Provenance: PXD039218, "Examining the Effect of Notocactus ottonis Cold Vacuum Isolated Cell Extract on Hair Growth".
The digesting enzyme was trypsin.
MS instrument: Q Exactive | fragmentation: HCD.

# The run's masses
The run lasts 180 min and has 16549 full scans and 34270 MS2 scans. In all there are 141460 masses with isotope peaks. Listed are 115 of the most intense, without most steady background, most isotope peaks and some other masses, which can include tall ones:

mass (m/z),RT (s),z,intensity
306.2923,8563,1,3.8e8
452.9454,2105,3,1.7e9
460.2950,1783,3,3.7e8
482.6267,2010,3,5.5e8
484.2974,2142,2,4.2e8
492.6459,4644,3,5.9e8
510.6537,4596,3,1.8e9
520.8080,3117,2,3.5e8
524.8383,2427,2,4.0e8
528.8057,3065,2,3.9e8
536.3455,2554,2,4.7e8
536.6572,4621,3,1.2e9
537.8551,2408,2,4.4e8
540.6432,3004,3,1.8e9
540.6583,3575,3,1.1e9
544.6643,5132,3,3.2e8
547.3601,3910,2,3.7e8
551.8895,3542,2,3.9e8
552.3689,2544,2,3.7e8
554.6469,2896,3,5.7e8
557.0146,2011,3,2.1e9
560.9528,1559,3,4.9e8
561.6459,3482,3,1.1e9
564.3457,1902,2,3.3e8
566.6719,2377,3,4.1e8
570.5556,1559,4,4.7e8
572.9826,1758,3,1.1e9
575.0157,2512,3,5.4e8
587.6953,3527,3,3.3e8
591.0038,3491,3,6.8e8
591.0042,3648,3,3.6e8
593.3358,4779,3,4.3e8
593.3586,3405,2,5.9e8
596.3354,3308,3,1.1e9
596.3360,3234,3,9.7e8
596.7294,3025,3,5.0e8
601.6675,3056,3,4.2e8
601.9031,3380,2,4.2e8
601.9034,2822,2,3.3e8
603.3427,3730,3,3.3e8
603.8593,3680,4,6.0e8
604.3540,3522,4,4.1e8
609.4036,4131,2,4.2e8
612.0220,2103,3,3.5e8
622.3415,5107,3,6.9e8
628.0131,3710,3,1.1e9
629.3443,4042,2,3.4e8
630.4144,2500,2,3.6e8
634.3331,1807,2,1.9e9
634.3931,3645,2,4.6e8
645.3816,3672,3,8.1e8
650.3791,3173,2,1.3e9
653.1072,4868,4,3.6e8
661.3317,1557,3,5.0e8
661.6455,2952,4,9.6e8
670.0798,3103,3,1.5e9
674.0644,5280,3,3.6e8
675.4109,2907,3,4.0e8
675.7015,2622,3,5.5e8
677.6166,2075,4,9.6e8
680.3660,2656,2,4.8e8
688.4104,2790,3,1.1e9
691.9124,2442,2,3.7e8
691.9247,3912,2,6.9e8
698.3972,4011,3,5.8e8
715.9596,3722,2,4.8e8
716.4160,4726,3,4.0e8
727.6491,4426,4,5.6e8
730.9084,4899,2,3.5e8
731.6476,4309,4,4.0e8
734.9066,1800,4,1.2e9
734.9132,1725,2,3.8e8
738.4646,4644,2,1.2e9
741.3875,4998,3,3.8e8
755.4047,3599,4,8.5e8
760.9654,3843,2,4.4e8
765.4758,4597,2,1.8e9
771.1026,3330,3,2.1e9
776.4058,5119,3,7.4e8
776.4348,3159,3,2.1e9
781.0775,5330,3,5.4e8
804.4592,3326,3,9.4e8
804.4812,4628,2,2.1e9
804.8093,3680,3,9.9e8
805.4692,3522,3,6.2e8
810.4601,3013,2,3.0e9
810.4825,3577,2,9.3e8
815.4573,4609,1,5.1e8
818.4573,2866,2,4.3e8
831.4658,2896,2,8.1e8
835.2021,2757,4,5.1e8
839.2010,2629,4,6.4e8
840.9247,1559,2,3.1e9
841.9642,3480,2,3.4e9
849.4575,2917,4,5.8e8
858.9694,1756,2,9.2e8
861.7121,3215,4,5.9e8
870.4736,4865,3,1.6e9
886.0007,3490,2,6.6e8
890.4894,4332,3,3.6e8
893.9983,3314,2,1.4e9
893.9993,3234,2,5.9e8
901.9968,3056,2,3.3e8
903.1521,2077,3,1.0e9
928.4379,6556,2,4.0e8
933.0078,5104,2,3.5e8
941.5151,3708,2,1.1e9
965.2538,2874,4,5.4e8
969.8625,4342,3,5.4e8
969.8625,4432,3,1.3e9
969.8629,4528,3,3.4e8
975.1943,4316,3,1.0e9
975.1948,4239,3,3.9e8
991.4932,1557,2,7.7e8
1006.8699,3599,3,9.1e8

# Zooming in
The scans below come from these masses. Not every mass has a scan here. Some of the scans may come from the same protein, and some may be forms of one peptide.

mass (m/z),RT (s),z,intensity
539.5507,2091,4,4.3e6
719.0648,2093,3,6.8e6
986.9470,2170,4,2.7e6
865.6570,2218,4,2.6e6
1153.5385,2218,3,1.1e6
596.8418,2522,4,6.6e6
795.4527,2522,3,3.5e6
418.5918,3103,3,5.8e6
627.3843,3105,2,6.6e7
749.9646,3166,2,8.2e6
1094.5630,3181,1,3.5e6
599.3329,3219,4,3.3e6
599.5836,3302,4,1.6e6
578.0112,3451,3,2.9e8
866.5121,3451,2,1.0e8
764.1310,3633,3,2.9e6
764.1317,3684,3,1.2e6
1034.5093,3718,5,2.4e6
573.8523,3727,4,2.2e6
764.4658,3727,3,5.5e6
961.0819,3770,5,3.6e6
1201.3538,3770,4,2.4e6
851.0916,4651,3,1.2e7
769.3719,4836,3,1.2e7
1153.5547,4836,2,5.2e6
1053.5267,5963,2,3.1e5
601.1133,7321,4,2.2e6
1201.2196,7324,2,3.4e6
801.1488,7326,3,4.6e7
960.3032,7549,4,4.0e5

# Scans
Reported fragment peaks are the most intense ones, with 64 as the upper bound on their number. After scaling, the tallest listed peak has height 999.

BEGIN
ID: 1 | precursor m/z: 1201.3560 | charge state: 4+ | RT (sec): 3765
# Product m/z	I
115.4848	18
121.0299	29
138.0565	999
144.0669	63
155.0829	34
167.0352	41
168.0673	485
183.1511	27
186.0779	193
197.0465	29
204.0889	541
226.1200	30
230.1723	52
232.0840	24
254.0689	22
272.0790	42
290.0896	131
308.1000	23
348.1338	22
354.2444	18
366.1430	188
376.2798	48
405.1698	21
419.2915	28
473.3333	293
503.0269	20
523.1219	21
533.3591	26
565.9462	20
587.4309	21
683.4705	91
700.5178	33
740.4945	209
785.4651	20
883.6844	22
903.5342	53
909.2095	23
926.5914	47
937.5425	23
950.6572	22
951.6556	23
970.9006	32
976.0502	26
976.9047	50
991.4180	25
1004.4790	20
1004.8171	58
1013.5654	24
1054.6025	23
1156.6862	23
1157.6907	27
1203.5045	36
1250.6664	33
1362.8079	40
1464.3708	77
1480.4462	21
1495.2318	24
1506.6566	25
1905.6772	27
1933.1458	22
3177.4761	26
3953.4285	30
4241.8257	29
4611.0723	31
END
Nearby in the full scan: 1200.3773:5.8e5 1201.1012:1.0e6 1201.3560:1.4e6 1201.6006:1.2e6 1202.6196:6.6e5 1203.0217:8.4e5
Sequence: [TMT6plex]-K[TMT6plex]LHINYNNLTESVGPLPK[TMT6plex] carrying about 2077 Da of N-glycan of unsettled composition, taking the precursor as the M+1 isotope peak (confidence 0.90)
From: Lumican (Lum, P51885, Mus musculus)
Peaks accounted for:
138.0565 → ox HexNAc fragment
144.0669 → ox HexNAc fragment
155.0829 → GP internal
168.0673 → ox HexNAc-2H2O
186.0779 → ox HexNAc-H2O
204.0889 → ox HexNAc
230.1723 → tag ion
366.1430 → ox HexHexNAc
376.2798 → y1+
419.2915 → b3++
473.3333 → y2+
587.4309 → b1+
683.4705 → y4+
700.5178 → b2+
740.4945 → y5+
926.5914 → y7+
950.6572 → b4+
951.6556 → b4+ 13C
1156.6862 → y9+
1157.6907 → y9+ 13C
1362.8079 → Y0++
1464.3708 → Y1++

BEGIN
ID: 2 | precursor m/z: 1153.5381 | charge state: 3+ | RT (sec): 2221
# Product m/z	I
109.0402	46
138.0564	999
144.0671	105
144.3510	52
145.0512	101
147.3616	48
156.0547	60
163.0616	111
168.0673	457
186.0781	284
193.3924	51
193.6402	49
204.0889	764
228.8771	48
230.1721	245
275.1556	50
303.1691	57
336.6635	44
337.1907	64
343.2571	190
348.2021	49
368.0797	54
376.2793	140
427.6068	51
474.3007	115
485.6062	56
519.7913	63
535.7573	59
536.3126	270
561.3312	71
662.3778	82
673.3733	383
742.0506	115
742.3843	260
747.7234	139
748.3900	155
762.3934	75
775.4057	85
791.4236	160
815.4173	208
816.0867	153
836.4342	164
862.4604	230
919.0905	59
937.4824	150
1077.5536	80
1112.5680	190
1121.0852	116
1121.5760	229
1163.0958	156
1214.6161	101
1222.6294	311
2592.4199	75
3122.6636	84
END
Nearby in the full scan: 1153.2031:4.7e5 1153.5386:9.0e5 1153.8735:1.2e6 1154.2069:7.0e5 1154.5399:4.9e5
Sequence: [TMT6plex]-LMSTEASQNITYHC[Carbamidomethyl]K[TMT6plex] carrying about 1216 Da of N-glycan of unsettled composition, taking the precursor as the M+1 isotope peak (confidence 0.90)
From: Collagen alpha-1(I) chain (Col1a1, P11087, Mus musculus)
Peaks accounted for:
138.0564 → ox HexNAc fragment
144.0671 → ox HexNAc fragment
168.0673 → ox HexNAc-2H2O
186.0781 → ox HexNAc-H2O
204.0889 → ox HexNAc
230.1721 → tag ion
337.1907 → y3++
343.2571 → b1+
376.2793 → y1+
474.3007 → b2+
536.3126 → y2+
561.3312 → b3+
662.3778 → b4+
673.3733 → y3+
747.7234 → Y0+++
791.4236 → b5+
815.4173 → Y1+++
836.4342 → y4+
862.4604 → b6+
937.4824 → y5+
1077.5536 → b8+
1121.0852 → Y0++
1222.6294 → Y1++

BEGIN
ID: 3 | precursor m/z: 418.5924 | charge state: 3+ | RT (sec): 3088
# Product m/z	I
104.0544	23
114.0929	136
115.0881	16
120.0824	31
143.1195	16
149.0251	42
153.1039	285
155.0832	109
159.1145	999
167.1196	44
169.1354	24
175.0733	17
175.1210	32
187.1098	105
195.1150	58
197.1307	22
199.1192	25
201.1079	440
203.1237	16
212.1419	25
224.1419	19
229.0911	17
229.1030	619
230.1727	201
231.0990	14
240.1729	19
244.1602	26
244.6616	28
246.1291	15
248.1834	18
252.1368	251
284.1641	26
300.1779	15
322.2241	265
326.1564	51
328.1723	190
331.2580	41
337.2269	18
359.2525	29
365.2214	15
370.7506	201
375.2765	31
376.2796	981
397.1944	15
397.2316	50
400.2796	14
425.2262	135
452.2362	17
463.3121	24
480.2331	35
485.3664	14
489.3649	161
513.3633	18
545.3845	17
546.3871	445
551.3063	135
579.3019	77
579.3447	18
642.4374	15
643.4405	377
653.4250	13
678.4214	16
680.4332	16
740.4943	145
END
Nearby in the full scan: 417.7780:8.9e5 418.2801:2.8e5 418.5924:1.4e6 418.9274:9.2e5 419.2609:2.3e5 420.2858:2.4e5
Sequence: SVPMVPPGIK[TMT6plex] (confidence 0.99)
From: Lumican (Lum, P51885, Mus musculus)
Peaks accounted for:
104.0544 → immonium M
155.0832 → PG internal
159.1145 → a2+
167.1196 → PP-CO internal
169.1354 → VP-CO internal
187.1098 → b2+
195.1150 → PP internal
197.1307 → VP internal
201.1079 → PM-CO internal
229.1030 → PM internal
230.1727 → tag ion
252.1368 → PPG internal
284.1641 → b3+
322.2241 → y4++
328.1723 → VPM internal
359.2525 → y1-NH3+
365.2214 → PPGI internal
370.7506 → y5++
376.2796 → y1+
397.1944 → b4-H2O+
425.2262 → PMVP internal
489.3649 → y2+
546.3871 → y3+
579.3019 → PMVPPG internal
643.4405 → y4+
740.4943 → y5+

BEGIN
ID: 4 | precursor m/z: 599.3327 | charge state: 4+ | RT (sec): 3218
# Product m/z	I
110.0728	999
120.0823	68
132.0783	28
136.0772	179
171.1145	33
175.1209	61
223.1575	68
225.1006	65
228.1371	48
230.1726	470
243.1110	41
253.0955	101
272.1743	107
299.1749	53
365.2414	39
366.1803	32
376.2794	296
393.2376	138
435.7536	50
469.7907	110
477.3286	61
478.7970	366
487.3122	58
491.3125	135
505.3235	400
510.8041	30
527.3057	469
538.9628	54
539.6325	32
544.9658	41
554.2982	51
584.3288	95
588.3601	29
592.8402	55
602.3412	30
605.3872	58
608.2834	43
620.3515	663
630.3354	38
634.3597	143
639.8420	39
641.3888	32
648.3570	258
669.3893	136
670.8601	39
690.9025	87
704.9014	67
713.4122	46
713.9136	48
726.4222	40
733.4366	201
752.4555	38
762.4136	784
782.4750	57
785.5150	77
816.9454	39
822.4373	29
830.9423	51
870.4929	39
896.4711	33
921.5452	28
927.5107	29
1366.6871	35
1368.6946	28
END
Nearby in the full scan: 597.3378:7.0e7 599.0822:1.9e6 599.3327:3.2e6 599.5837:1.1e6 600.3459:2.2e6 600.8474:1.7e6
Sequence: [TMT6plex]-YLYLRN[Deamidated]NQIDHIDEK[TMT6plex] picked at isotope +1 (confidence 0.90)
From: Lumican (Lum, P51885, Mus musculus)
Peaks accounted for:
110.0728 → immonium H
136.0772 → immonium Y
225.1006 → DH-CO internal
230.1726 → tag ion
243.1110 → NQ internal
253.0955 → DH internal
365.2414 → a1+
366.1803 → IDH internal
376.2794 → y1+
393.2376 → b1+
435.7536 → y5++
469.7907 → b5++
487.3122 → y2-H2O+
505.3235 → y2+
527.3057 → b6++
554.2982 → b11+++
584.3288 → b7++
602.3412 → y3-H2O+
620.3515 → y3+
630.3354 → b13+++
639.8420 → b8-NH3++
641.3888 → a3+
648.3570 → b8++
669.3893 → b3+
670.8601 → y9++
704.9014 → b9++
733.4366 → y4+
762.4136 → b10++
782.4750 → b4+
822.4373 → b11-NH3++
830.9423 → b11++
870.4929 → y5+
921.5452 → b5-NH3+

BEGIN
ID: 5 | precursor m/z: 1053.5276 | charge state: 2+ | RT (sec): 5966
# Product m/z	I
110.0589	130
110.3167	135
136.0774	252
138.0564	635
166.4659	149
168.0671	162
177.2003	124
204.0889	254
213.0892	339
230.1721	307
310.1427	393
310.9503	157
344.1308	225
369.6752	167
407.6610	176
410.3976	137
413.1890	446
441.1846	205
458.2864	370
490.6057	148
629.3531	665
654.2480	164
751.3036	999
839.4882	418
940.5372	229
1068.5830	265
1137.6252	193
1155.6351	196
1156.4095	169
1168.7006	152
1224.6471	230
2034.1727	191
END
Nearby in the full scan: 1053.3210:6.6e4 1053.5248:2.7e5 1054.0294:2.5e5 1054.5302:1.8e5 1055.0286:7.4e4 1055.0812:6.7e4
Sequence: [TMT6plex]-LDGNPLTQSSLPPDMYE (confidence 0.99)
From: Lumican (Lum, P51885, Mus musculus)
Peaks accounted for:
136.0774 → immonium Y
213.0892 → PD internal
230.1721 → tag ion
310.1427 → PPD internal
344.1308 → PDM internal
441.1846 → PPDM internal
458.2864 → b2+
629.3531 → b4+
654.2480 → y5+
751.3036 → y6+
839.4882 → b6+
940.5372 → b7+
1068.5830 → b8+
1137.6252 → b9-H2O+
1155.6351 → b9+
1224.6471 → b10-H2O+

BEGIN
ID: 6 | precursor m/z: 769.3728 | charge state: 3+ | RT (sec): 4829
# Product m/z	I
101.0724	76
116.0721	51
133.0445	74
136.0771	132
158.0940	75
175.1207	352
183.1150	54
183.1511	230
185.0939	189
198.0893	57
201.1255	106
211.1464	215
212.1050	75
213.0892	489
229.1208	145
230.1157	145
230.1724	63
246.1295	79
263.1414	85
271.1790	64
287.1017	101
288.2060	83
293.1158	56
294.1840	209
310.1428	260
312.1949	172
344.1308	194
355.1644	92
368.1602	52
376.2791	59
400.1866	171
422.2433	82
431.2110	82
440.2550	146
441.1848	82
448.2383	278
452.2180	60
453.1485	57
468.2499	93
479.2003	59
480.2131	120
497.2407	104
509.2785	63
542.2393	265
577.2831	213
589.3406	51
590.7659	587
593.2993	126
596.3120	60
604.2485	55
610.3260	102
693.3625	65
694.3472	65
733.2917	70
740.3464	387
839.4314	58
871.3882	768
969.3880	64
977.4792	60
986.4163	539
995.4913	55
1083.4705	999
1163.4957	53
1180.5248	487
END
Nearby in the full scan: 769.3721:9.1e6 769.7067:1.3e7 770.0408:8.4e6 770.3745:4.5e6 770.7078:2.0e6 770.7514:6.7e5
Sequence: LDGNPLTQSSLPPDMYEC[Carbamidomethyl]LR (confidence 0.99)
From: Lumican (Lum, P51885, Mus musculus)
Peaks accounted for:
101.0724 → immonium Q
133.0445 → immonium C(cam)
136.0771 → immonium Y
158.0940 → y1-NH3+
175.1207 → y1+
183.1511 → PL-CO internal
185.0939 → PD-CO internal
201.1255 → a2+
211.1464 → PL internal
212.1050 → NP internal
213.0892 → PD internal
229.1208 → b2+
230.1157 → TQ internal
271.1790 → y2-NH3+
287.1017 → DGN internal
288.2060 → y2+
293.1158 → YE internal
294.1840 → PLT-H2O internal
310.1428 → PPD internal
312.1949 → PLT internal
344.1308 → PDM internal
400.1866 → b4+
431.2110 → y3-NH3+
440.2550 → PLTQ internal
441.1848 → PPDM internal
448.2383 → y3+
453.1485 → YEC[Carbamidomethyl] internal
480.2131 → b5-NH3+
497.2407 → b5+
542.2393 → y8++
577.2831 → y4+
590.7659 → y9++
593.2993 → b6-NH3+
604.2485 → PPDMY internal
610.3260 → b6+
693.3625 → b7-H2O+
694.3472 → b7-NH3+
733.2917 → PPDMYE internal
740.3464 → y5+
839.4314 → b8+
871.3882 → y6+
969.3880 → y7-NH3+
986.4163 → y7+
995.4913 → b10-H2O+
1083.4705 → y8+
1163.4957 → y9-NH3+
1180.5248 → y9+

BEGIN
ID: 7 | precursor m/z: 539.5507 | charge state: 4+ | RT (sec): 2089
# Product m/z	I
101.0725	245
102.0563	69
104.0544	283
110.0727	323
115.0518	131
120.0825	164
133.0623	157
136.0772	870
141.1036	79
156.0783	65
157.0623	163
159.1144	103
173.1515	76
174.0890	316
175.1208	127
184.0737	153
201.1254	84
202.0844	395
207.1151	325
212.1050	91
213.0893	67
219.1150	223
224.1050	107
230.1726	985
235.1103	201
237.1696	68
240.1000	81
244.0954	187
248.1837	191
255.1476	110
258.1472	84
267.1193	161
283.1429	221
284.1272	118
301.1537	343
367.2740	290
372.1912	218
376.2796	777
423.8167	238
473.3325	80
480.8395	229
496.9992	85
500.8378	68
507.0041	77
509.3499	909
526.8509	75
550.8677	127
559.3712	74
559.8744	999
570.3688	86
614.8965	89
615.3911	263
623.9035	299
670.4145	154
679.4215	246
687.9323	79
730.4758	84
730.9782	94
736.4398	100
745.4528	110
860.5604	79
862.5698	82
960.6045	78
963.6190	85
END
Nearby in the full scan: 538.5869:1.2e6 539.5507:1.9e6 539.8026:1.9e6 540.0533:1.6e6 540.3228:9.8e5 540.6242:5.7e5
Sequence: NSVAYMDQQTGNLK[TMT6plex]K[TMT6plex] (confidence 0.99)
From: Collagen alpha-1(I) chain (Col1a1, P11087, Mus musculus)
Peaks accounted for:
101.0725 → immonium Q
104.0544 → immonium M
136.0772 → immonium Y
174.0890 → a2+
184.0737 → b2-H2O+
202.0844 → b2+
207.1151 → AY-CO internal
230.1726 → tag ion
235.1103 → AY internal
244.0954 → DQ internal
258.1472 → SVA internal
283.1429 → b3-H2O+
284.1272 → b3-NH3+
301.1537 → b3+
367.2740 → y2++
372.1912 → b4+
376.2796 → y1+
423.8167 → y3++
480.8395 → y4++
500.8378 → y5-NH3++
509.3499 → y5++
550.8677 → y6-H2O++
559.8744 → y6++
614.8965 → y7-H2O++
615.3911 → y7-NH3++
623.9035 → y7++
679.4215 → y8-NH3++
687.9323 → y8++
736.4398 → y9-H2O++
745.4528 → y9++

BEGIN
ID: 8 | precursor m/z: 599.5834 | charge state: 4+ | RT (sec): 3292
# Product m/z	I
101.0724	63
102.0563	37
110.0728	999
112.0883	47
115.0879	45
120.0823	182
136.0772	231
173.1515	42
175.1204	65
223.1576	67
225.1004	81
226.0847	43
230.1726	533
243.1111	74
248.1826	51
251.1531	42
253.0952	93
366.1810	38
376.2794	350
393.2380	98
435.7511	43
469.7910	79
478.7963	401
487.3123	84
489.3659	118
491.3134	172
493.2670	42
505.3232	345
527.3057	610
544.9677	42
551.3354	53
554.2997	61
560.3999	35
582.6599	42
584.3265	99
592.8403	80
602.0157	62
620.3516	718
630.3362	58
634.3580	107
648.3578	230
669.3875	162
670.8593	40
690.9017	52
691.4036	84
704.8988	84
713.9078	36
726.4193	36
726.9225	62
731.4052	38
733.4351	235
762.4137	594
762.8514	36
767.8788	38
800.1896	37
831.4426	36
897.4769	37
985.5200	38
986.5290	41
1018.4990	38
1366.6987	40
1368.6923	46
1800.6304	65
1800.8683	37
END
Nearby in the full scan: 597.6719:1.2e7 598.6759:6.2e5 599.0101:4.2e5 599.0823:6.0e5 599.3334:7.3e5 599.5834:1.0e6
Sequence: [TMT6plex]-YLYLRN[Deamidated]NQIDHIDEK[TMT6plex] picked at isotope +2 (confidence 0.90)
From: Lumican (Lum, P51885, Mus musculus)
Peaks accounted for:
101.0724 → immonium Q
102.0563 → immonium E
110.0728 → immonium H
112.0883 → immonium R-NH3
136.0772 → immonium Y
223.1576 → HI-CO internal
225.1004 → DH-CO internal
230.1726 → tag ion
243.1111 → NQ internal
251.1531 → HI internal
253.0952 → DH internal
366.1810 → IDH internal
376.2794 → y1+
393.2380 → b1+
435.7511 → y5++
469.7910 → b5++
487.3123 → y2-H2O+
493.2670 → y6++
505.3232 → y2+
527.3057 → b6++
554.2997 → b11+++
584.3265 → b7++
620.3516 → y3+
630.3362 → b13+++
648.3578 → b8++
669.3875 → b3+
670.8593 → y9++
704.8988 → b9++
733.4351 → y4+
762.4137 → b10++
985.5200 → y6+
986.5290 → y6+ 13C

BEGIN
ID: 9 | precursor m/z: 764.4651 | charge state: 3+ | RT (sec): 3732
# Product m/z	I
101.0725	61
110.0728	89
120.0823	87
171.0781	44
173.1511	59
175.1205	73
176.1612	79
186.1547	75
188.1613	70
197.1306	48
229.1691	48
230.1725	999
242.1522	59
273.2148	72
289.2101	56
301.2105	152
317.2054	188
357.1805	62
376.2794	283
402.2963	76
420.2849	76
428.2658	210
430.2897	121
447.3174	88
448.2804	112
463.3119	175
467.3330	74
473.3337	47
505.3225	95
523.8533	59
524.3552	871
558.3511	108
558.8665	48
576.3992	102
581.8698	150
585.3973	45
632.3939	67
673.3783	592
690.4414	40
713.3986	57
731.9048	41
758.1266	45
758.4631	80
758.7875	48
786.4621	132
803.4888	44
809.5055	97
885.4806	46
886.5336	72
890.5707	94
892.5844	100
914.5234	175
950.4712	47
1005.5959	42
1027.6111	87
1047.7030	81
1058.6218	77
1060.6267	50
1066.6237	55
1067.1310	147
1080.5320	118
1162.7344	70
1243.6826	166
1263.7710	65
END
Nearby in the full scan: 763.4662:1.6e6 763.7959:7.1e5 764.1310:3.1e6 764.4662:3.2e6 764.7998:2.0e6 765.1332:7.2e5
Sequence: [TMT6plex]-SLQDLQLTN[Deamidated]NK[TMT6plex]ISK[TMT6plex] picked at isotope +1 (confidence 0.90)
From: Lumican (Lum, P51885, Mus musculus)
Peaks accounted for:
101.0725 → immonium Q
230.1725 → tag ion
242.1522 → LQ internal
289.2101 → a1+
317.2054 → b1+
357.1805 → LQD internal
376.2794 → y1+
402.2963 → a2+
430.2897 → b2+
463.3119 → y2+
467.3330 → y4++
524.3552 → y5++
558.3511 → b3+
576.3992 → y3+
581.8698 → y6++
585.3973 → NK[TMT6plex]I internal
632.3939 → y7++
673.3783 → b4+
758.1266 → precursor-H2O+++
758.4631 → precursor-NH3+++
786.4621 → b5+
809.5055 → y10++
886.5336 → a6+
914.5234 → b6+
1027.6111 → b7+
1047.7030 → y5+
1162.7344 → y6+
1243.6826 → b9+
1263.7710 → y7+

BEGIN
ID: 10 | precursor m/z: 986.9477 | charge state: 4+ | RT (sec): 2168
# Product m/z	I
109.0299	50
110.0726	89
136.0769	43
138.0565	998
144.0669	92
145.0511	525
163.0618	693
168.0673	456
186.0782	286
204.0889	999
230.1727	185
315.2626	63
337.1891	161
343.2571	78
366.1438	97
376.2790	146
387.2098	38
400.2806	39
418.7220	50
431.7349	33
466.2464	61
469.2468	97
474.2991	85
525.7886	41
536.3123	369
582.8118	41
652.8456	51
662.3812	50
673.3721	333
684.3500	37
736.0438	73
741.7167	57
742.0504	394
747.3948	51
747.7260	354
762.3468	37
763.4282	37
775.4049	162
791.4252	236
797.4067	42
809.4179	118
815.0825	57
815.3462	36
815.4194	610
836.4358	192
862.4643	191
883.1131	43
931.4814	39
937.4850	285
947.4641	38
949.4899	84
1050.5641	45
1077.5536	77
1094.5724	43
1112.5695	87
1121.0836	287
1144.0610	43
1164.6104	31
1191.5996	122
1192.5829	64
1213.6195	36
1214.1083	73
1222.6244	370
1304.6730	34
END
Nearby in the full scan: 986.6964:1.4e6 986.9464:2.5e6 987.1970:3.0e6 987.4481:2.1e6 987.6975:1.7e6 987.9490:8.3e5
Sequence: [TMT6plex]-LMSTEASQNITYHC[Carbamidomethyl]K[TMT6plex] plus an N-glycan near 1703 Da; its composition is open, taking the precursor as the M+1 isotope peak (confidence 0.90)
From: Collagen alpha-1(I) chain (Col1a1, P11087, Mus musculus)
Peaks accounted for:
110.0726 → immonium H
136.0769 → immonium Y
138.0565 → ox HexNAc fragment
144.0669 → ox HexNAc fragment
168.0673 → ox HexNAc-2H2O
186.0782 → ox HexNAc-H2O
204.0889 → ox HexNAc
230.1727 → tag ion
315.2626 → a1+
337.1891 → y3++
343.2571 → b1+
366.1438 → ox HexHexNAc
376.2790 → y1+
418.7220 → y4++
469.2468 → y5++
474.2991 → b2+
525.7886 → y6++
536.3123 → y2+
582.8118 → y7++
662.3812 → b4+
673.3721 → y3+
747.7260 → Y0+++
763.4282 → a5+
791.4252 → b5+
815.4194 → Y1+++
836.4358 → y4+
862.4643 → b6+
883.1131 → Y2+++
931.4814 → b7-H2O+
937.4850 → y5+
949.4899 → b7+
1050.5641 → y6+
1077.5536 → b8+
1121.0836 → Y0++
1164.6104 → y7+
1191.5996 → b9+
1222.6244 → Y1++
1304.6730 → b10+

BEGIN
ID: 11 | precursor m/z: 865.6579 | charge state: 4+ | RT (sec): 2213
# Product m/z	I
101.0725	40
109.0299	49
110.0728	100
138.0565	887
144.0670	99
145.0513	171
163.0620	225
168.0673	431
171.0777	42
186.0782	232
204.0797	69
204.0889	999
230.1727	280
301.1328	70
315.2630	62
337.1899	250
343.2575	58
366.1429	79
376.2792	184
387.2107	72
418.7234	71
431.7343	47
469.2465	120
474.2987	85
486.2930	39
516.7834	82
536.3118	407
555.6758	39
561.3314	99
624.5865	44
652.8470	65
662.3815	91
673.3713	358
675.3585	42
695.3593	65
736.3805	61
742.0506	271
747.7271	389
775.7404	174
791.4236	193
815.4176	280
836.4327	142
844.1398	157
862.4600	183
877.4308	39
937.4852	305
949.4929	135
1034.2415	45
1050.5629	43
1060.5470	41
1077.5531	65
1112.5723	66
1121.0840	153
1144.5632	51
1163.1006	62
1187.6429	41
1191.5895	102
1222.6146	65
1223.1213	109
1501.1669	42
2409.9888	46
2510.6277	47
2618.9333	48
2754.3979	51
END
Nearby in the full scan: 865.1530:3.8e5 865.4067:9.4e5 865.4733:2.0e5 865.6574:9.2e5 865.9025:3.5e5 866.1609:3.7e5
Sequence: [TMT6plex]-LMSTEASQNITYHC[Carbamidomethyl]K[TMT6plex], glycosylated (about 1216 Da of glycan, composition uncertain), taking the precursor as the M+2 isotope peak (confidence 0.90)
From: Collagen alpha-1(I) chain (Col1a1, P11087, Mus musculus)
Peaks accounted for:
101.0725 → immonium Q
110.0728 → immonium H
138.0565 → ox HexNAc fragment
144.0670 → ox HexNAc fragment
168.0673 → ox HexNAc-2H2O
186.0782 → ox HexNAc-H2O
204.0889 → ox HexNAc
230.1727 → tag ion
301.1328 → YH internal
315.2630 → a1+
337.1899 → y3++
343.2575 → b1+
366.1429 → ox HexHexNAc
376.2792 → y1+
418.7234 → y4++
469.2465 → y5++
474.2987 → b2+
516.7834 → y6-H2O++
536.3118 → y2+
561.3314 → b3+
662.3815 → b4+
673.3713 → y3+
747.7271 → Y0+++
791.4236 → b5+
815.4176 → Y1+++
836.4327 → y4+
862.4600 → b6+
937.4852 → y5+
949.4929 → b7+
1050.5629 → y6+
1077.5531 → b8+
1121.0840 → Y0++
1191.5895 → b9+
1222.6146 → Y1++
1223.1213 → Y1++ 13C

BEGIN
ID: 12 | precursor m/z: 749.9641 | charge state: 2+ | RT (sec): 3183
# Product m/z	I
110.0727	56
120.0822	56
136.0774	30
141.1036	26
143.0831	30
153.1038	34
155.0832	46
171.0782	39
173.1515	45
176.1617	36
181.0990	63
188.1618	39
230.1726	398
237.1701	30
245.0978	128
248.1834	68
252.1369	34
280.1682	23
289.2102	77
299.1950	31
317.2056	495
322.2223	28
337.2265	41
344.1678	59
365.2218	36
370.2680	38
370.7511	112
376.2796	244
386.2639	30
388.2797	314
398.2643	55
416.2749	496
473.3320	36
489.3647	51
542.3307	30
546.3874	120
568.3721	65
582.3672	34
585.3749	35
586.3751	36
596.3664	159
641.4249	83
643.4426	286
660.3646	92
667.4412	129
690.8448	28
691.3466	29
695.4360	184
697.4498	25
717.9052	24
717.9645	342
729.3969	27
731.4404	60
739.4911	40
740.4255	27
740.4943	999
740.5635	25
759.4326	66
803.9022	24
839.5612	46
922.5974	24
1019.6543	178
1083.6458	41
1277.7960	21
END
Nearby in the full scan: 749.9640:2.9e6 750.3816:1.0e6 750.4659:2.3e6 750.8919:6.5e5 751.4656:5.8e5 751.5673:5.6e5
Against scan 3, this peptide measures about 245.16 Da heavier. Shared peaks include that scan's y1+, y2+, y3+, y4+, y5+ and y5++.
Sequence: [TMT6plex]-SVPM[Oxidation]VPPGIK[TMT6plex] (confidence 0.99)
From: Lumican (Lum, P51885, Mus musculus)
Peaks accounted for:
155.0832 → PG internal
230.1726 → tag ion
245.0978 → PM[Oxidation] internal
252.1369 → PPG internal
289.2102 → a1+
317.2056 → b1+
344.1678 → VPM[Oxidation] internal
365.2218 → PPGI internal
370.7511 → y5++
376.2796 → y1+
388.2797 → a2+
398.2643 → b2-H2O+
416.2749 → b2+
489.3647 → y2+
542.3307 → y8++
546.3874 → y3+
596.3664 → b4-CH4SO+
643.4426 → y4+
660.3646 → b4+
695.4360 → b5-CH4SO+
717.9645 → precursor-CH4SO++
731.4404 → a5+
740.4943 → y5+
759.4326 → b5+
839.5612 → y6+
922.5974 → y7-CH4SO+
1019.6543 → y8-CH4SO+
1083.6458 → y8+

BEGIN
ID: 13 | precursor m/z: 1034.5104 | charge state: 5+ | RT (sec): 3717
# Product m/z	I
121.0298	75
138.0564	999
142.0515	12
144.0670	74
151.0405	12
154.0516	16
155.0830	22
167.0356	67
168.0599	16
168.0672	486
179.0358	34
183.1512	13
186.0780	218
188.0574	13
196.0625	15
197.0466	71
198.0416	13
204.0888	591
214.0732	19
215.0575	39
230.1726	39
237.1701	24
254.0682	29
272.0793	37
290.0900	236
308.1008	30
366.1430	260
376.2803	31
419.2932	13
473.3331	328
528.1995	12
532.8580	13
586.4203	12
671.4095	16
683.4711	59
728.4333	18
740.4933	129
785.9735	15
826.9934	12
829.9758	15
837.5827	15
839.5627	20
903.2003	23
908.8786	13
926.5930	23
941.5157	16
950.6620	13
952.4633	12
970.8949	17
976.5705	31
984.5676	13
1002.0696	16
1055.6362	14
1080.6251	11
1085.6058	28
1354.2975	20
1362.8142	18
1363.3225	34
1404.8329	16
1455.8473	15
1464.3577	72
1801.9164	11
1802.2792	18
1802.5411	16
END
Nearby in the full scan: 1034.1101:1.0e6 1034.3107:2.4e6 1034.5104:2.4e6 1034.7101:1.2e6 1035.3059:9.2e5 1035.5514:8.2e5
Sequence: [TMT6plex]-K[TMT6plex]LHINYNNLTESVGPLPK[TMT6plex] with an N-glycan of about 2442 Da, composition not settled, taking the precursor as the M+2 isotope peak (confidence 0.90)
From: Lumican (Lum, P51885, Mus musculus)
Peaks accounted for:
138.0564 → ox HexNAc fragment
144.0670 → ox HexNAc fragment
155.0830 → GP internal
168.0672 → ox HexNAc-2H2O
186.0780 → ox HexNAc-H2O
204.0888 → ox HexNAc
230.1726 → tag ion
237.1701 → y2++
366.1430 → ox HexHexNAc
376.2803 → y1+
419.2932 → b3++
473.3331 → y2+
528.1995 → ox Hex2HexNAc
532.8580 → b5++
586.4203 → y3+
671.4095 → b7++
683.4711 → y4+
728.4333 → b8++
740.4933 → y5+
826.9934 → b10-NH3++
837.5827 → b3+
839.5627 → y6+
908.8786 → Y0+++
926.5930 → y7+
950.6620 → b4+
976.5705 → Y1+++
984.5676 → b13-NH3++
1055.6362 → y8+
1362.8142 → Y0++
1363.3225 → Y0++ 13C
1455.8473 → b8+
1464.3577 → Y1++

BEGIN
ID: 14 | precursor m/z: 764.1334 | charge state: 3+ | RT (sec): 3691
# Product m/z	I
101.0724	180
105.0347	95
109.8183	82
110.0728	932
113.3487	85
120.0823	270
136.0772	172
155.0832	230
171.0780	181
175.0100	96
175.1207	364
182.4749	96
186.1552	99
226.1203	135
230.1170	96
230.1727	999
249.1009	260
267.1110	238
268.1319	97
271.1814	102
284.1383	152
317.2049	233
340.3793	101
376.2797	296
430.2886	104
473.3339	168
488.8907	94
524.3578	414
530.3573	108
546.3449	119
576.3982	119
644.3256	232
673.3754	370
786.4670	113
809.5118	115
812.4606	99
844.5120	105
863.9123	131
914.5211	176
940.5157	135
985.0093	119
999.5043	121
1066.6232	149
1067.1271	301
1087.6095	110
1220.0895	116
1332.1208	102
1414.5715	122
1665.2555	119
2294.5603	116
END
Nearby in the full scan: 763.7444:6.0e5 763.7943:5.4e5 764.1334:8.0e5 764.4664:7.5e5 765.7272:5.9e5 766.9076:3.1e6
Sequence: [TMT6plex]-SLQDLQLTN[Deamidated]NK[TMT6plex]ISK[TMT6plex] (confidence 0.85)
From: Lumican (Lum, P51885, Mus musculus)
Peaks accounted for:
101.0724 → immonium Q
230.1727 → tag ion
317.2049 → b1+
376.2797 → y1+
430.2886 → b2+
524.3578 → y5++
530.3573 → a3+
576.3982 → y3+
673.3754 → b4+
786.4670 → b5+
809.5118 → y10++
914.5211 → b6+

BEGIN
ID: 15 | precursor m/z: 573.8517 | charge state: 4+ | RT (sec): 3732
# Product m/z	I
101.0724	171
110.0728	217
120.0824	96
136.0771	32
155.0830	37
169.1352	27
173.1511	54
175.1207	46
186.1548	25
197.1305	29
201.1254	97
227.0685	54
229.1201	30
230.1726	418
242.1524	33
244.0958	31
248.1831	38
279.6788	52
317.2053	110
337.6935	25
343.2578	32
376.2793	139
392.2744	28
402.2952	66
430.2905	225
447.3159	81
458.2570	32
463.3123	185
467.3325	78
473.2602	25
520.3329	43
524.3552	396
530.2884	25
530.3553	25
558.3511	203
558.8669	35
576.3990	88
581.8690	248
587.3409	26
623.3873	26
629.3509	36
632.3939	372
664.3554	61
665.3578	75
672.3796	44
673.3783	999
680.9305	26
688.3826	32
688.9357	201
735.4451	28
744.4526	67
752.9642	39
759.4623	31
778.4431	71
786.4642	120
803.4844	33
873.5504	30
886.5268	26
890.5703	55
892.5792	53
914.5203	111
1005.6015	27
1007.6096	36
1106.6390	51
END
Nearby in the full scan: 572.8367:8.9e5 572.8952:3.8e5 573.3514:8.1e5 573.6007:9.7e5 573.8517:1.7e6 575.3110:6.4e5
Sequence: [TMT6plex]-SLQDLQLTN[Deamidated]NK[TMT6plex]ISK[TMT6plex] picked at isotope +2 (confidence 0.85) / [TMT6plex]-SLQDLQLTNN[Deamidated]K[TMT6plex]ISK[TMT6plex] picked at isotope +2 (confidence 0.05)
From: Lumican (Lum, P51885, Mus musculus)
Fragments explained for the leading candidate:
101.0724 → immonium Q
201.1254 → IS internal
229.1201 → DL internal
230.1726 → tag ion
242.1524 → LQ internal
244.0958 → QD internal
317.2053 → b1+
376.2793 → y1+
402.2952 → a2+
430.2905 → b2+
463.3123 → y2+
467.3325 → y4++
524.3552 → y5++
530.3553 → a3+
558.3511 → b3+
576.3990 → y3+
581.8690 → y6++
587.3409 → N[Deamidated]NK[TMT6plex] internal
623.3873 → y7-H2O++
632.3939 → y7++
673.3783 → b4+
688.9357 → y8++
744.4526 → y9-NH3++
752.9642 → y9++
786.4642 → b5+
886.5268 → a6+
914.5203 → b6+

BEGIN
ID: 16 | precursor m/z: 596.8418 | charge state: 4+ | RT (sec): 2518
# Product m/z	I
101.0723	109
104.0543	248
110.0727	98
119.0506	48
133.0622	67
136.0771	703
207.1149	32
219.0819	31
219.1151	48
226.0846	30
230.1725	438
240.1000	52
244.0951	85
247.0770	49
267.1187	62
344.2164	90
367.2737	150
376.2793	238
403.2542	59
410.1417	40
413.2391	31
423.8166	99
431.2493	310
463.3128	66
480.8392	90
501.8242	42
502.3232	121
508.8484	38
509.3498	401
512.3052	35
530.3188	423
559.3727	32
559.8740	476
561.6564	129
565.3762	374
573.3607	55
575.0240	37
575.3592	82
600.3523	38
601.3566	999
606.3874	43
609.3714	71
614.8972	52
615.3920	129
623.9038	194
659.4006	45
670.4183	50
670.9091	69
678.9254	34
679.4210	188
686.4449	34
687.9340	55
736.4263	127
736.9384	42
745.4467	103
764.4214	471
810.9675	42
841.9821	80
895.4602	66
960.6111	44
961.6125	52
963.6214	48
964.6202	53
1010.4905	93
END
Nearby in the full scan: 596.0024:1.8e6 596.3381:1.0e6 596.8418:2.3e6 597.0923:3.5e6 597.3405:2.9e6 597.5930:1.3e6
Relative to scan 7, the neutral mass is about 229.16 Da heavier. Shared peaks include that scan's y2++, y3++, y4++, y5++, y6++, y7++, y8++ and y9++. Moved by the same mass: that scan's b2+ to 431.2493, b3+ to 530.3188, b4+ to 601.3566.
Sequence: [TMT6plex]-NSVAYMDQQTGNLK[TMT6plex]K[TMT6plex] (confidence 0.99)
From: Collagen alpha-1(I) chain (Col1a1, P11087, Mus musculus)
Peaks accounted for:
101.0723 → immonium Q
104.0543 → immonium M
136.0771 → immonium Y
219.0819 → MD-CO internal
230.1725 → tag ion
244.0951 → DQ internal
247.0770 → MD internal
344.2164 → b1+
367.2737 → y2++
376.2793 → y1+
403.2542 → a2+
410.1417 → YMD internal
413.2391 → b2-H2O+
423.8166 → y3++
431.2493 → b2+
480.8392 → y4++
502.3232 → a3+
509.3498 → y5++
512.3052 → b3-H2O+
530.3188 → b3+
559.8740 → y6++
573.3607 → a4+
601.3566 → b4+
614.8972 → y7-H2O++
615.3920 → y7-NH3++
623.9038 → y7++
678.9254 → y8-H2O++
679.4210 → y8-NH3++
687.9340 → y8++
736.4263 → a5+
736.9384 → y9-NH3++
745.4467 → y9++
764.4214 → b5+
810.9675 → y10++
895.4602 → b6+
1010.4905 → b7+

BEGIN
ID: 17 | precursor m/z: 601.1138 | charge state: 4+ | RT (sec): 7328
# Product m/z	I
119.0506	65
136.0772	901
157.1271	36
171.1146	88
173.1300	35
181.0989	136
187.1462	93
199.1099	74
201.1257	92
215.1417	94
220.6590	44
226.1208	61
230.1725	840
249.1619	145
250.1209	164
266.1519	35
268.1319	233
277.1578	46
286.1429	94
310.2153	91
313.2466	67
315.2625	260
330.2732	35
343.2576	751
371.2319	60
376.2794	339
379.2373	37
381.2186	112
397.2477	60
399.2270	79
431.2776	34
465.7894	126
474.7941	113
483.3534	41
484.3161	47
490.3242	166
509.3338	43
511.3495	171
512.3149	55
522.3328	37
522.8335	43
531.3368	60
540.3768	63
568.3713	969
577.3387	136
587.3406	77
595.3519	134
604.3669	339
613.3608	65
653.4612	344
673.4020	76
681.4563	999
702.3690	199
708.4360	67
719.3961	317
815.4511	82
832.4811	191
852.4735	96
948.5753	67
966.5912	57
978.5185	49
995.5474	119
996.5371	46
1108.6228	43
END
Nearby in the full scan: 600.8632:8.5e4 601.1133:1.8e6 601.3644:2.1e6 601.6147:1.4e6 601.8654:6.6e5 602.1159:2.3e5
Sequence: [TMT6plex]-LPAGLPTSLLTLYLDNNK[TMT6plex] (confidence 0.99)
From: Lumican (Lum, P51885, Mus musculus)
Peaks accounted for:
136.0772 → immonium Y
171.1146 → GL internal
173.1300 → SL-CO internal
181.0989 → PT-H2O internal
187.1462 → LT-CO internal
199.1099 → PT internal
201.1257 → SL internal
215.1417 → LT internal
226.1208 → PAG internal
230.1725 → tag ion
249.1619 → LY-CO internal
268.1319 → PTS-H2O internal
277.1578 → LY internal
286.1429 → PTS internal
315.2625 → a1+
343.2576 → b1+
376.2794 → y1+
399.2270 → LPTS internal
483.3534 → a3+
490.3242 → y2+
511.3495 → b3+
512.3149 → PTSLL internal
540.3768 → a4+
568.3713 → b4+
587.3406 → y3-NH3+
604.3669 → y3+
613.3608 → PTSLLT internal
653.4612 → a5+
681.4563 → b5+
702.3690 → y4-NH3+
719.3961 → y4+
815.4511 → y5-NH3+
832.4811 → y5+
948.5753 → b8-H2O+
966.5912 → b8+
978.5185 → y6-NH3+
995.5474 → y6+
1108.6228 → y7+

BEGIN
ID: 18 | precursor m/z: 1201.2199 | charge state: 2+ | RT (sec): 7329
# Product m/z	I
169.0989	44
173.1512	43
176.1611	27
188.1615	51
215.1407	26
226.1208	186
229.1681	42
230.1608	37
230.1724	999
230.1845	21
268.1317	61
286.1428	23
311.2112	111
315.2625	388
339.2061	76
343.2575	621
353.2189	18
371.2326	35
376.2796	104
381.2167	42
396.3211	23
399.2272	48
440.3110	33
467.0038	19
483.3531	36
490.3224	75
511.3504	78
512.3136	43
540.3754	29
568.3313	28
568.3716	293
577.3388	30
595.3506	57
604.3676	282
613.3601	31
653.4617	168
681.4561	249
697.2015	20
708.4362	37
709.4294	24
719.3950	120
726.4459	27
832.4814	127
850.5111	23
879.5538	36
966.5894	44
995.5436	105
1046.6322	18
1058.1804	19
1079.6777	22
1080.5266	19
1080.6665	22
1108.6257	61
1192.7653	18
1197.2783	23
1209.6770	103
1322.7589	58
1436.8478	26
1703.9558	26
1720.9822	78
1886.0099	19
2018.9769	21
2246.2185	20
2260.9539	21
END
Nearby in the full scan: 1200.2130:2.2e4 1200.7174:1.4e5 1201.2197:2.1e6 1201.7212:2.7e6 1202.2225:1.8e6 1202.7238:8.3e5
Same neutral mass as scan 17, at another charge and at about the same time. Shared peaks include that scan's b8+, y1+, y2+, y3+, y4+, y5+, y6+ and y7+.
Sequence: [TMT6plex]-LPAGLPTSLLTLYLDNNK[TMT6plex] (confidence 0.99)
From: Lumican (Lum, P51885, Mus musculus)
Peaks accounted for:
169.0989 → PA internal
215.1407 → LT internal
226.1208 → PAG internal
230.1724 → tag ion
268.1317 → PTS-H2O internal
286.1428 → PTS internal
315.2625 → a1+
339.2061 → PAGL internal
343.2575 → b1+
376.2796 → y1+
399.2272 → LPTS internal
440.3110 → b2+
483.3531 → a3+
490.3224 → y2+
511.3504 → b3+
512.3136 → PTSLL internal
540.3754 → a4+
568.3716 → b4+
604.3676 → y3+
613.3601 → PTSLLT internal
653.4617 → a5+
681.4561 → b5+
709.4294 → y10-H2O++
719.3950 → y4+
832.4814 → y5+
879.5538 → b7+
966.5894 → b8+
995.5436 → y6+
1079.6777 → b9+
1108.6257 → y7+
1192.7653 → b10+
1209.6770 → y8+
1322.7589 → y9+
1703.9558 → y13-NH3+
1720.9822 → y13+

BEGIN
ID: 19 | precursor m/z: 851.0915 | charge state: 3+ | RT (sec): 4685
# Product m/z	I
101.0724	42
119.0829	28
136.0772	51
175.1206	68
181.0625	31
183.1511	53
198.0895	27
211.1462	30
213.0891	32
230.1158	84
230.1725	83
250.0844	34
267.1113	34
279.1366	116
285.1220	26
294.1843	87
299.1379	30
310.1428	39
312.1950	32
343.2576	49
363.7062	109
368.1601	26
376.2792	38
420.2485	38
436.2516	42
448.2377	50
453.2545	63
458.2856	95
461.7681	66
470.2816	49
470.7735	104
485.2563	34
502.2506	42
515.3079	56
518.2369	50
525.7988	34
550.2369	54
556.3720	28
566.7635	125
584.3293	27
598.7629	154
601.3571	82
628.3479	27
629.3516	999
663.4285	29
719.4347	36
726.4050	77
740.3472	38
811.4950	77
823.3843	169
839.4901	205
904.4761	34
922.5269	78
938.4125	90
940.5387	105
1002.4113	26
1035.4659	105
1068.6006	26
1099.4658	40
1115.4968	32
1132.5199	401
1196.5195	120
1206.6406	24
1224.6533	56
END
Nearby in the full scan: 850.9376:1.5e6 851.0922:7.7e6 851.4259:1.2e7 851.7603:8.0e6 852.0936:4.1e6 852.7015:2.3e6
Relative to scan 6, the neutral mass is about 245.16 Da heavier. Recurring here: scan 6's y1+, y3+ and y5+.
Sequence: [TMT6plex]-LDGNPLTQSSLPPDM[Oxidation]YEC[Carbamidomethyl]LR (confidence 0.99)
From: Lumican (Lum, P51885, Mus musculus)
Peaks accounted for:
101.0724 → immonium Q
136.0772 → immonium Y
175.1206 → y1+
183.1511 → PL-CO internal
211.1462 → PL internal
213.0891 → PD internal
230.1158 → TQ internal
230.1725 → tag ion
294.1843 → PLT-H2O internal
310.1428 → PPD internal
312.1950 → PLT internal
343.2576 → b1+
448.2377 → y3+
458.2856 → b2+
515.3079 → b3+
518.2369 → y8-CH4SO++
550.2369 → y8++
566.7635 → y9-CH4SO++
598.7629 → y9++
601.3571 → a4+
629.3516 → b4+
726.4050 → b5+
740.3472 → y5+
811.4950 → a6+
823.3843 → y6-CH4SO+
839.4901 → b6+
922.5269 → b7-H2O+
938.4125 → y7-CH4SO+
940.5387 → b7+
1002.4113 → y7+
1035.4659 → y8-CH4SO+
1068.6006 → b8+
1099.4658 → y8+
1132.5199 → y9-CH4SO+
1196.5195 → y9+
1224.6533 → b10-H2O+

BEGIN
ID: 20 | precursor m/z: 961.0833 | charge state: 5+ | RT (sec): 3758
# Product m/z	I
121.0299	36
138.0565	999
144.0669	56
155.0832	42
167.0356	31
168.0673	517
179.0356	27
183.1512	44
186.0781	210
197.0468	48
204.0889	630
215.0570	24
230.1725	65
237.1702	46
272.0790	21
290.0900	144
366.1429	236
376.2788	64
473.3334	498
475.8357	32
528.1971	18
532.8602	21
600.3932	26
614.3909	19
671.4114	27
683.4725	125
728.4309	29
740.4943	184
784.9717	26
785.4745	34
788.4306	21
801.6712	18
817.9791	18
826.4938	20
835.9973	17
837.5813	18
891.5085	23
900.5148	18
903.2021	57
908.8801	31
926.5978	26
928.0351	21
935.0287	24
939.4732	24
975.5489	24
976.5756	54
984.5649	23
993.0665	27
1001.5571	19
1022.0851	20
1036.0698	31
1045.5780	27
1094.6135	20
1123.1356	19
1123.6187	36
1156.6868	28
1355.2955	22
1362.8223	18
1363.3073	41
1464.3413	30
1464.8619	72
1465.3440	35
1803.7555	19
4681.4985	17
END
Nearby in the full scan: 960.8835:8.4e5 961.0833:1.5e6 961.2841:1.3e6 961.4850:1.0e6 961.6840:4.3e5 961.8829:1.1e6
Sequence: [TMT6plex]-K[TMT6plex]LHINYNNLTESVGPLPK[TMT6plex] carrying about 2077 Da of N-glycan of unsettled composition (confidence 0.90)
From: Lumican (Lum, P51885, Mus musculus)
Peaks accounted for:
138.0565 → ox HexNAc fragment
144.0669 → ox HexNAc fragment
155.0832 → GP internal
168.0673 → ox HexNAc-2H2O
186.0781 → ox HexNAc-H2O
204.0889 → ox HexNAc
230.1725 → tag ion
237.1702 → y2++
366.1429 → ox HexHexNAc
376.2788 → y1+
473.3334 → y2+
475.8357 → b4++
528.1971 → ox Hex2HexNAc
532.8602 → b5++
614.3909 → b6++
671.4114 → b7++
683.4725 → y4+
728.4309 → b8++
740.4943 → y5+
784.9717 → b9++
785.4745 → b9++ 13C
826.4938 → b10-H2O++
837.5813 → b3+
891.5085 → b11-NH3++
908.8801 → Y0+++
926.5978 → y7+
935.0287 → b12-NH3++
976.5756 → Y1+++
984.5649 → b13-NH3++
993.0665 → b13++
1156.6868 → y9+
1362.8223 → Y0++

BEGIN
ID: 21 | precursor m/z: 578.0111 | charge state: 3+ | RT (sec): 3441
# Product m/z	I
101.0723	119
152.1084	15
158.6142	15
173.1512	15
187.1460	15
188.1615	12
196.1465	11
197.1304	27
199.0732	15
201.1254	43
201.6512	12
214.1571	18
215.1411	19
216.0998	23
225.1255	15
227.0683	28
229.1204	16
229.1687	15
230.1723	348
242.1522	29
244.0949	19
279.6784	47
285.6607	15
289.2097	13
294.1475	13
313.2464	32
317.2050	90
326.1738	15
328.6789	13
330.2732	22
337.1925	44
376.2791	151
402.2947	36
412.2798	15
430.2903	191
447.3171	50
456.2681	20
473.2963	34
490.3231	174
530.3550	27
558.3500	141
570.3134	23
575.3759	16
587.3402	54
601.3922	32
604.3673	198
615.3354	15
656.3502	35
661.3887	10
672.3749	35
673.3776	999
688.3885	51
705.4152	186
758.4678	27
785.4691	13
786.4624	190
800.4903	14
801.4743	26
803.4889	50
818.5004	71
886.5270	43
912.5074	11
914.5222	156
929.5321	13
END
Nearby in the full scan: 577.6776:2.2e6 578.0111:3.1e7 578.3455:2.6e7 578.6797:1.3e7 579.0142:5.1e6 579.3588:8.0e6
Compared with scan 14, the neutral mass is about 558.37 Da lighter. The peaks in common include scan 14's b1+, b2+, b4+, b5+, b6+ and y1+.
Sequence: [TMT6plex]-SLQDLQLTNNK[TMT6plex] (confidence 0.99)
From: Lumican (Lum, P51885, Mus musculus)
Peaks accounted for:
101.0723 → immonium Q
187.1460 → LT-CO internal
197.1304 → LT-H2O internal
201.1254 → DL-CO internal
214.1571 → LQ-CO internal
215.1411 → LT internal
216.0998 → TN internal
229.1204 → DL internal
230.1723 → tag ion
242.1522 → LQ internal
244.0949 → QD internal
289.2097 → a1+
317.2050 → b1+
376.2791 → y1+
402.2947 → a2+
412.2798 → b2-H2O+
430.2903 → b2+
473.2963 → y2-NH3+
490.3231 → y2+
530.3550 → a3+
558.3500 → b3+
587.3402 → y3-NH3+
604.3673 → y3+
656.3502 → b4-NH3+
673.3776 → b4+
688.3885 → y4-NH3+
705.4152 → y4+
758.4678 → a5+
786.4624 → b5+
800.4903 → y5-H2O+
801.4743 → y5-NH3+
818.5004 → y5+
886.5270 → a6+
914.5222 → b6+
929.5321 → y6-NH3+

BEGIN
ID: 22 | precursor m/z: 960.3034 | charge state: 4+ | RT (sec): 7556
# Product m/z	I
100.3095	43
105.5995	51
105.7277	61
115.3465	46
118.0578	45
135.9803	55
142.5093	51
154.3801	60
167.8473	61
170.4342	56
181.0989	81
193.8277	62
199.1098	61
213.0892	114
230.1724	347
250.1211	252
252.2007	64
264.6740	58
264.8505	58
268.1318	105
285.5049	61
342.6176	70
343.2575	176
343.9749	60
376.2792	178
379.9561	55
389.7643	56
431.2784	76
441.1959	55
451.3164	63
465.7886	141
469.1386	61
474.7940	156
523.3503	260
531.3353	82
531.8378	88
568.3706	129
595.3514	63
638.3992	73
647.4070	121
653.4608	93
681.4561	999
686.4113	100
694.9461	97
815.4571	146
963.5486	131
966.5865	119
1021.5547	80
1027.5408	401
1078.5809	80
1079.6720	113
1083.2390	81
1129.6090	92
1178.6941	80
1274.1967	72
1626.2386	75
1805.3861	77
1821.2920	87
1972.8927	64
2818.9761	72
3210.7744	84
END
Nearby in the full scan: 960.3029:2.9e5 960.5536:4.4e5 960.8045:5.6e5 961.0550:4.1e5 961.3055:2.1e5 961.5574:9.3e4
Compared with scan 17, the neutral mass is about 1436.76 Da heavier. Recurring here: scan 17's b1+, b4+, b5+, b8+ and y1+.
Sequence: [TMT6plex]-LPAGLPTSLLTLYLDN[Deamidated]NK[TMT6plex]ISNIPDEYFK[TMT6plex] (confidence 0.75) / [TMT6plex]-LPAGLPTSLLTLYLDNN[Deamidated]K[TMT6plex]ISNIPDEYFK[TMT6plex] (confidence 0.05) / [TMT6plex]-LPAGLPTSLLTLYLDNNK[TMT6plex]ISN[Deamidated]IPDEYFK[TMT6plex] (confidence 0.05)
From: Lumican (Lum, P51885, Mus musculus)
Fragments explained for the leading candidate:
181.0989 → PT-H2O internal
199.1098 → PT internal
213.0892 → PD internal
230.1724 → tag ion
343.2575 → b1+
376.2792 → y1+
523.3503 → y2+
568.3706 → b4+
653.4608 → a5+
681.4561 → b5+
686.4113 → y3+
815.4571 → y4+
963.5486 → y12++
966.5865 → b8+
1027.5408 → y6+
1078.5809 → y14++
1079.6720 → b9+

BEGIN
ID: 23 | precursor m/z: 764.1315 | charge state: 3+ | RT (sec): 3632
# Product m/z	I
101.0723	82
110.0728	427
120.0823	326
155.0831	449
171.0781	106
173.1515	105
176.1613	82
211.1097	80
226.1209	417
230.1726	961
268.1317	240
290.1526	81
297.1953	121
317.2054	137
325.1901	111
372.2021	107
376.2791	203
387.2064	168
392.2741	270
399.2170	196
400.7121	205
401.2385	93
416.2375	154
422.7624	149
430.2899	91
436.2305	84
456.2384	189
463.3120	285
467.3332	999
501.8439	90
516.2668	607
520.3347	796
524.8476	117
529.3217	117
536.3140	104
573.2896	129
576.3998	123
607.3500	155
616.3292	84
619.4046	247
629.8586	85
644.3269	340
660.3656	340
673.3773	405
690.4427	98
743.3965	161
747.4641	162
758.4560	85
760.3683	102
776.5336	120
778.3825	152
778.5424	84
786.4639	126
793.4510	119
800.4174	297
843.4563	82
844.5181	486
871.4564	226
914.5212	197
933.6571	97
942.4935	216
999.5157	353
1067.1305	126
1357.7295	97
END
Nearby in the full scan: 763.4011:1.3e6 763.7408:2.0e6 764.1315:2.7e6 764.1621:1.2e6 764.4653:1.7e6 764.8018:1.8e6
Same precursor as scan 14. A modification may sit on another residue here, which would move the fragments between the two sites. Recurring here: scan 14's b1+, b2+, b4+, b5+, b6+, y1+ and y3+.
Sequence: [TMT6plex]-SLQDLQLTNN[Deamidated]K[TMT6plex]ISK[TMT6plex] (confidence 0.98)
From: Lumican (Lum, P51885, Mus musculus)
Peaks accounted for:
101.0723 → immonium Q
230.1726 → tag ion
317.2054 → b1+
376.2791 → y1+
430.2899 → b2+
463.3120 → y2+
467.3332 → y4++
524.8476 → y5++
576.3998 → y3+
673.3773 → b4+
758.4560 → precursor-NH3+++
786.4639 → b5+
914.5212 → b6+
933.6571 → y4+
1357.7295 → b10+

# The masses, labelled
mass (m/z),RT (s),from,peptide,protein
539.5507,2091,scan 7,NSVAYMDQQTGNLK[TMT6plex]K[TMT6plex],Col1a1
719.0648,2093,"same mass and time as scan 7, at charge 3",NSVAYMDQQTGNLK[TMT6plex]K[TMT6plex],Col1a1
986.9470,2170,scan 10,"[TMT6plex]-LMSTEASQNITYHC[Carbamidomethyl]K[TMT6plex], glycosylated (about 1703 Da of glycan, composition uncertain), taking the precursor as the M+1 isotope peak",Col1a1
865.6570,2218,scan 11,"[TMT6plex]-LMSTEASQNITYHC[Carbamidomethyl]K[TMT6plex] carrying about 1216 Da of N-glycan of unsettled composition, taking the precursor as the M+2 isotope peak",Col1a1
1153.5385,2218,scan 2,"[TMT6plex]-LMSTEASQNITYHC[Carbamidomethyl]K[TMT6plex], glycosylated (about 1216 Da of glycan, composition uncertain), taking the precursor as the M+1 isotope peak",Col1a1
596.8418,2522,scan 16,[TMT6plex]-NSVAYMDQQTGNLK[TMT6plex]K[TMT6plex],Col1a1
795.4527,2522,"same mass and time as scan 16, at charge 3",[TMT6plex]-NSVAYMDQQTGNLK[TMT6plex]K[TMT6plex],Col1a1
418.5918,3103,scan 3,SVPMVPPGIK[TMT6plex],Lum
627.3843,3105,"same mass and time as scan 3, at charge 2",SVPMVPPGIK[TMT6plex],Lum
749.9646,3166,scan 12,[TMT6plex]-SVPM[Oxidation]VPPGIK[TMT6plex],Lum
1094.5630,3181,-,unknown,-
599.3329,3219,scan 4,[TMT6plex]-YLYLRN[Deamidated]NQIDHIDEK[TMT6plex] picked at isotope +1,Lum
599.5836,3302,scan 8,[TMT6plex]-YLYLRN[Deamidated]NQIDHIDEK[TMT6plex] picked at isotope +2,Lum
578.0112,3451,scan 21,[TMT6plex]-SLQDLQLTNNK[TMT6plex],Lum
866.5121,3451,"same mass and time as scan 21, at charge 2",[TMT6plex]-SLQDLQLTNNK[TMT6plex],Lum
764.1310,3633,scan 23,[TMT6plex]-SLQDLQLTNN[Deamidated]K[TMT6plex]ISK[TMT6plex],Lum
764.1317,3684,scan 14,[TMT6plex]-SLQDLQLTN[Deamidated]NK[TMT6plex]ISK[TMT6plex],Lum
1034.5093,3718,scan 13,"[TMT6plex]-K[TMT6plex]LHINYNNLTESVGPLPK[TMT6plex], glycosylated (about 2442 Da of glycan, composition uncertain), taking the precursor as the M+2 isotope peak",Lum
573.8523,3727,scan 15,[TMT6plex]-SLQDLQLTN[Deamidated]NK[TMT6plex]ISK[TMT6plex] picked at isotope +2,Lum
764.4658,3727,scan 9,[TMT6plex]-SLQDLQLTN[Deamidated]NK[TMT6plex]ISK[TMT6plex] picked at isotope +1,Lum
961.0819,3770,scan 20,"[TMT6plex]-K[TMT6plex]LHINYNNLTESVGPLPK[TMT6plex] with an N-glycan of about 2077 Da, composition not settled",Lum
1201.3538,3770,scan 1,"[TMT6plex]-K[TMT6plex]LHINYNNLTESVGPLPK[TMT6plex], glycosylated (about 2077 Da of glycan, composition uncertain), taking the precursor as the M+1 isotope peak",Lum
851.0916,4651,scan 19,[TMT6plex]-LDGNPLTQSSLPPDM[Oxidation]YEC[Carbamidomethyl]LR,Lum
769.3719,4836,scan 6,LDGNPLTQSSLPPDMYEC[Carbamidomethyl]LR,Lum
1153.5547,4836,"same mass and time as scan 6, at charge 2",LDGNPLTQSSLPPDMYEC[Carbamidomethyl]LR,Lum
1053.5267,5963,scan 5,[TMT6plex]-LDGNPLTQSSLPPDMYE,Lum
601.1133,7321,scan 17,[TMT6plex]-LPAGLPTSLLTLYLDNNK[TMT6plex],Lum
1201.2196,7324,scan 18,[TMT6plex]-LPAGLPTSLLTLYLDNNK[TMT6plex],Lum
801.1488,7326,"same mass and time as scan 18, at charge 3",[TMT6plex]-LPAGLPTSLLTLYLDNNK[TMT6plex],Lum
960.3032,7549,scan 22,[TMT6plex]-LPAGLPTSLLTLYLDN[Deamidated]NK[TMT6plex]ISNIPDEYFK[TMT6plex] (uncertain),Lum

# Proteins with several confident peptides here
- Scans 1, 3, 4, 5, 6, 8, 9, 12, 13, 14, 15, 17, 18, 19, 20, 21, 22 and 23: 9 peptides of Lumican (Lum, P51885, Mus musculus). These scans cover residues 60-84, 120-151, 199-226 and 311-330 of its 338 residues.
- Scans 2, 7, 10, 11 and 16: 2 peptides of Collagen alpha-1(I) chain (Col1a1, P11087, Mus musculus). These scans cover residues 1346-1375 of its 1453 residues.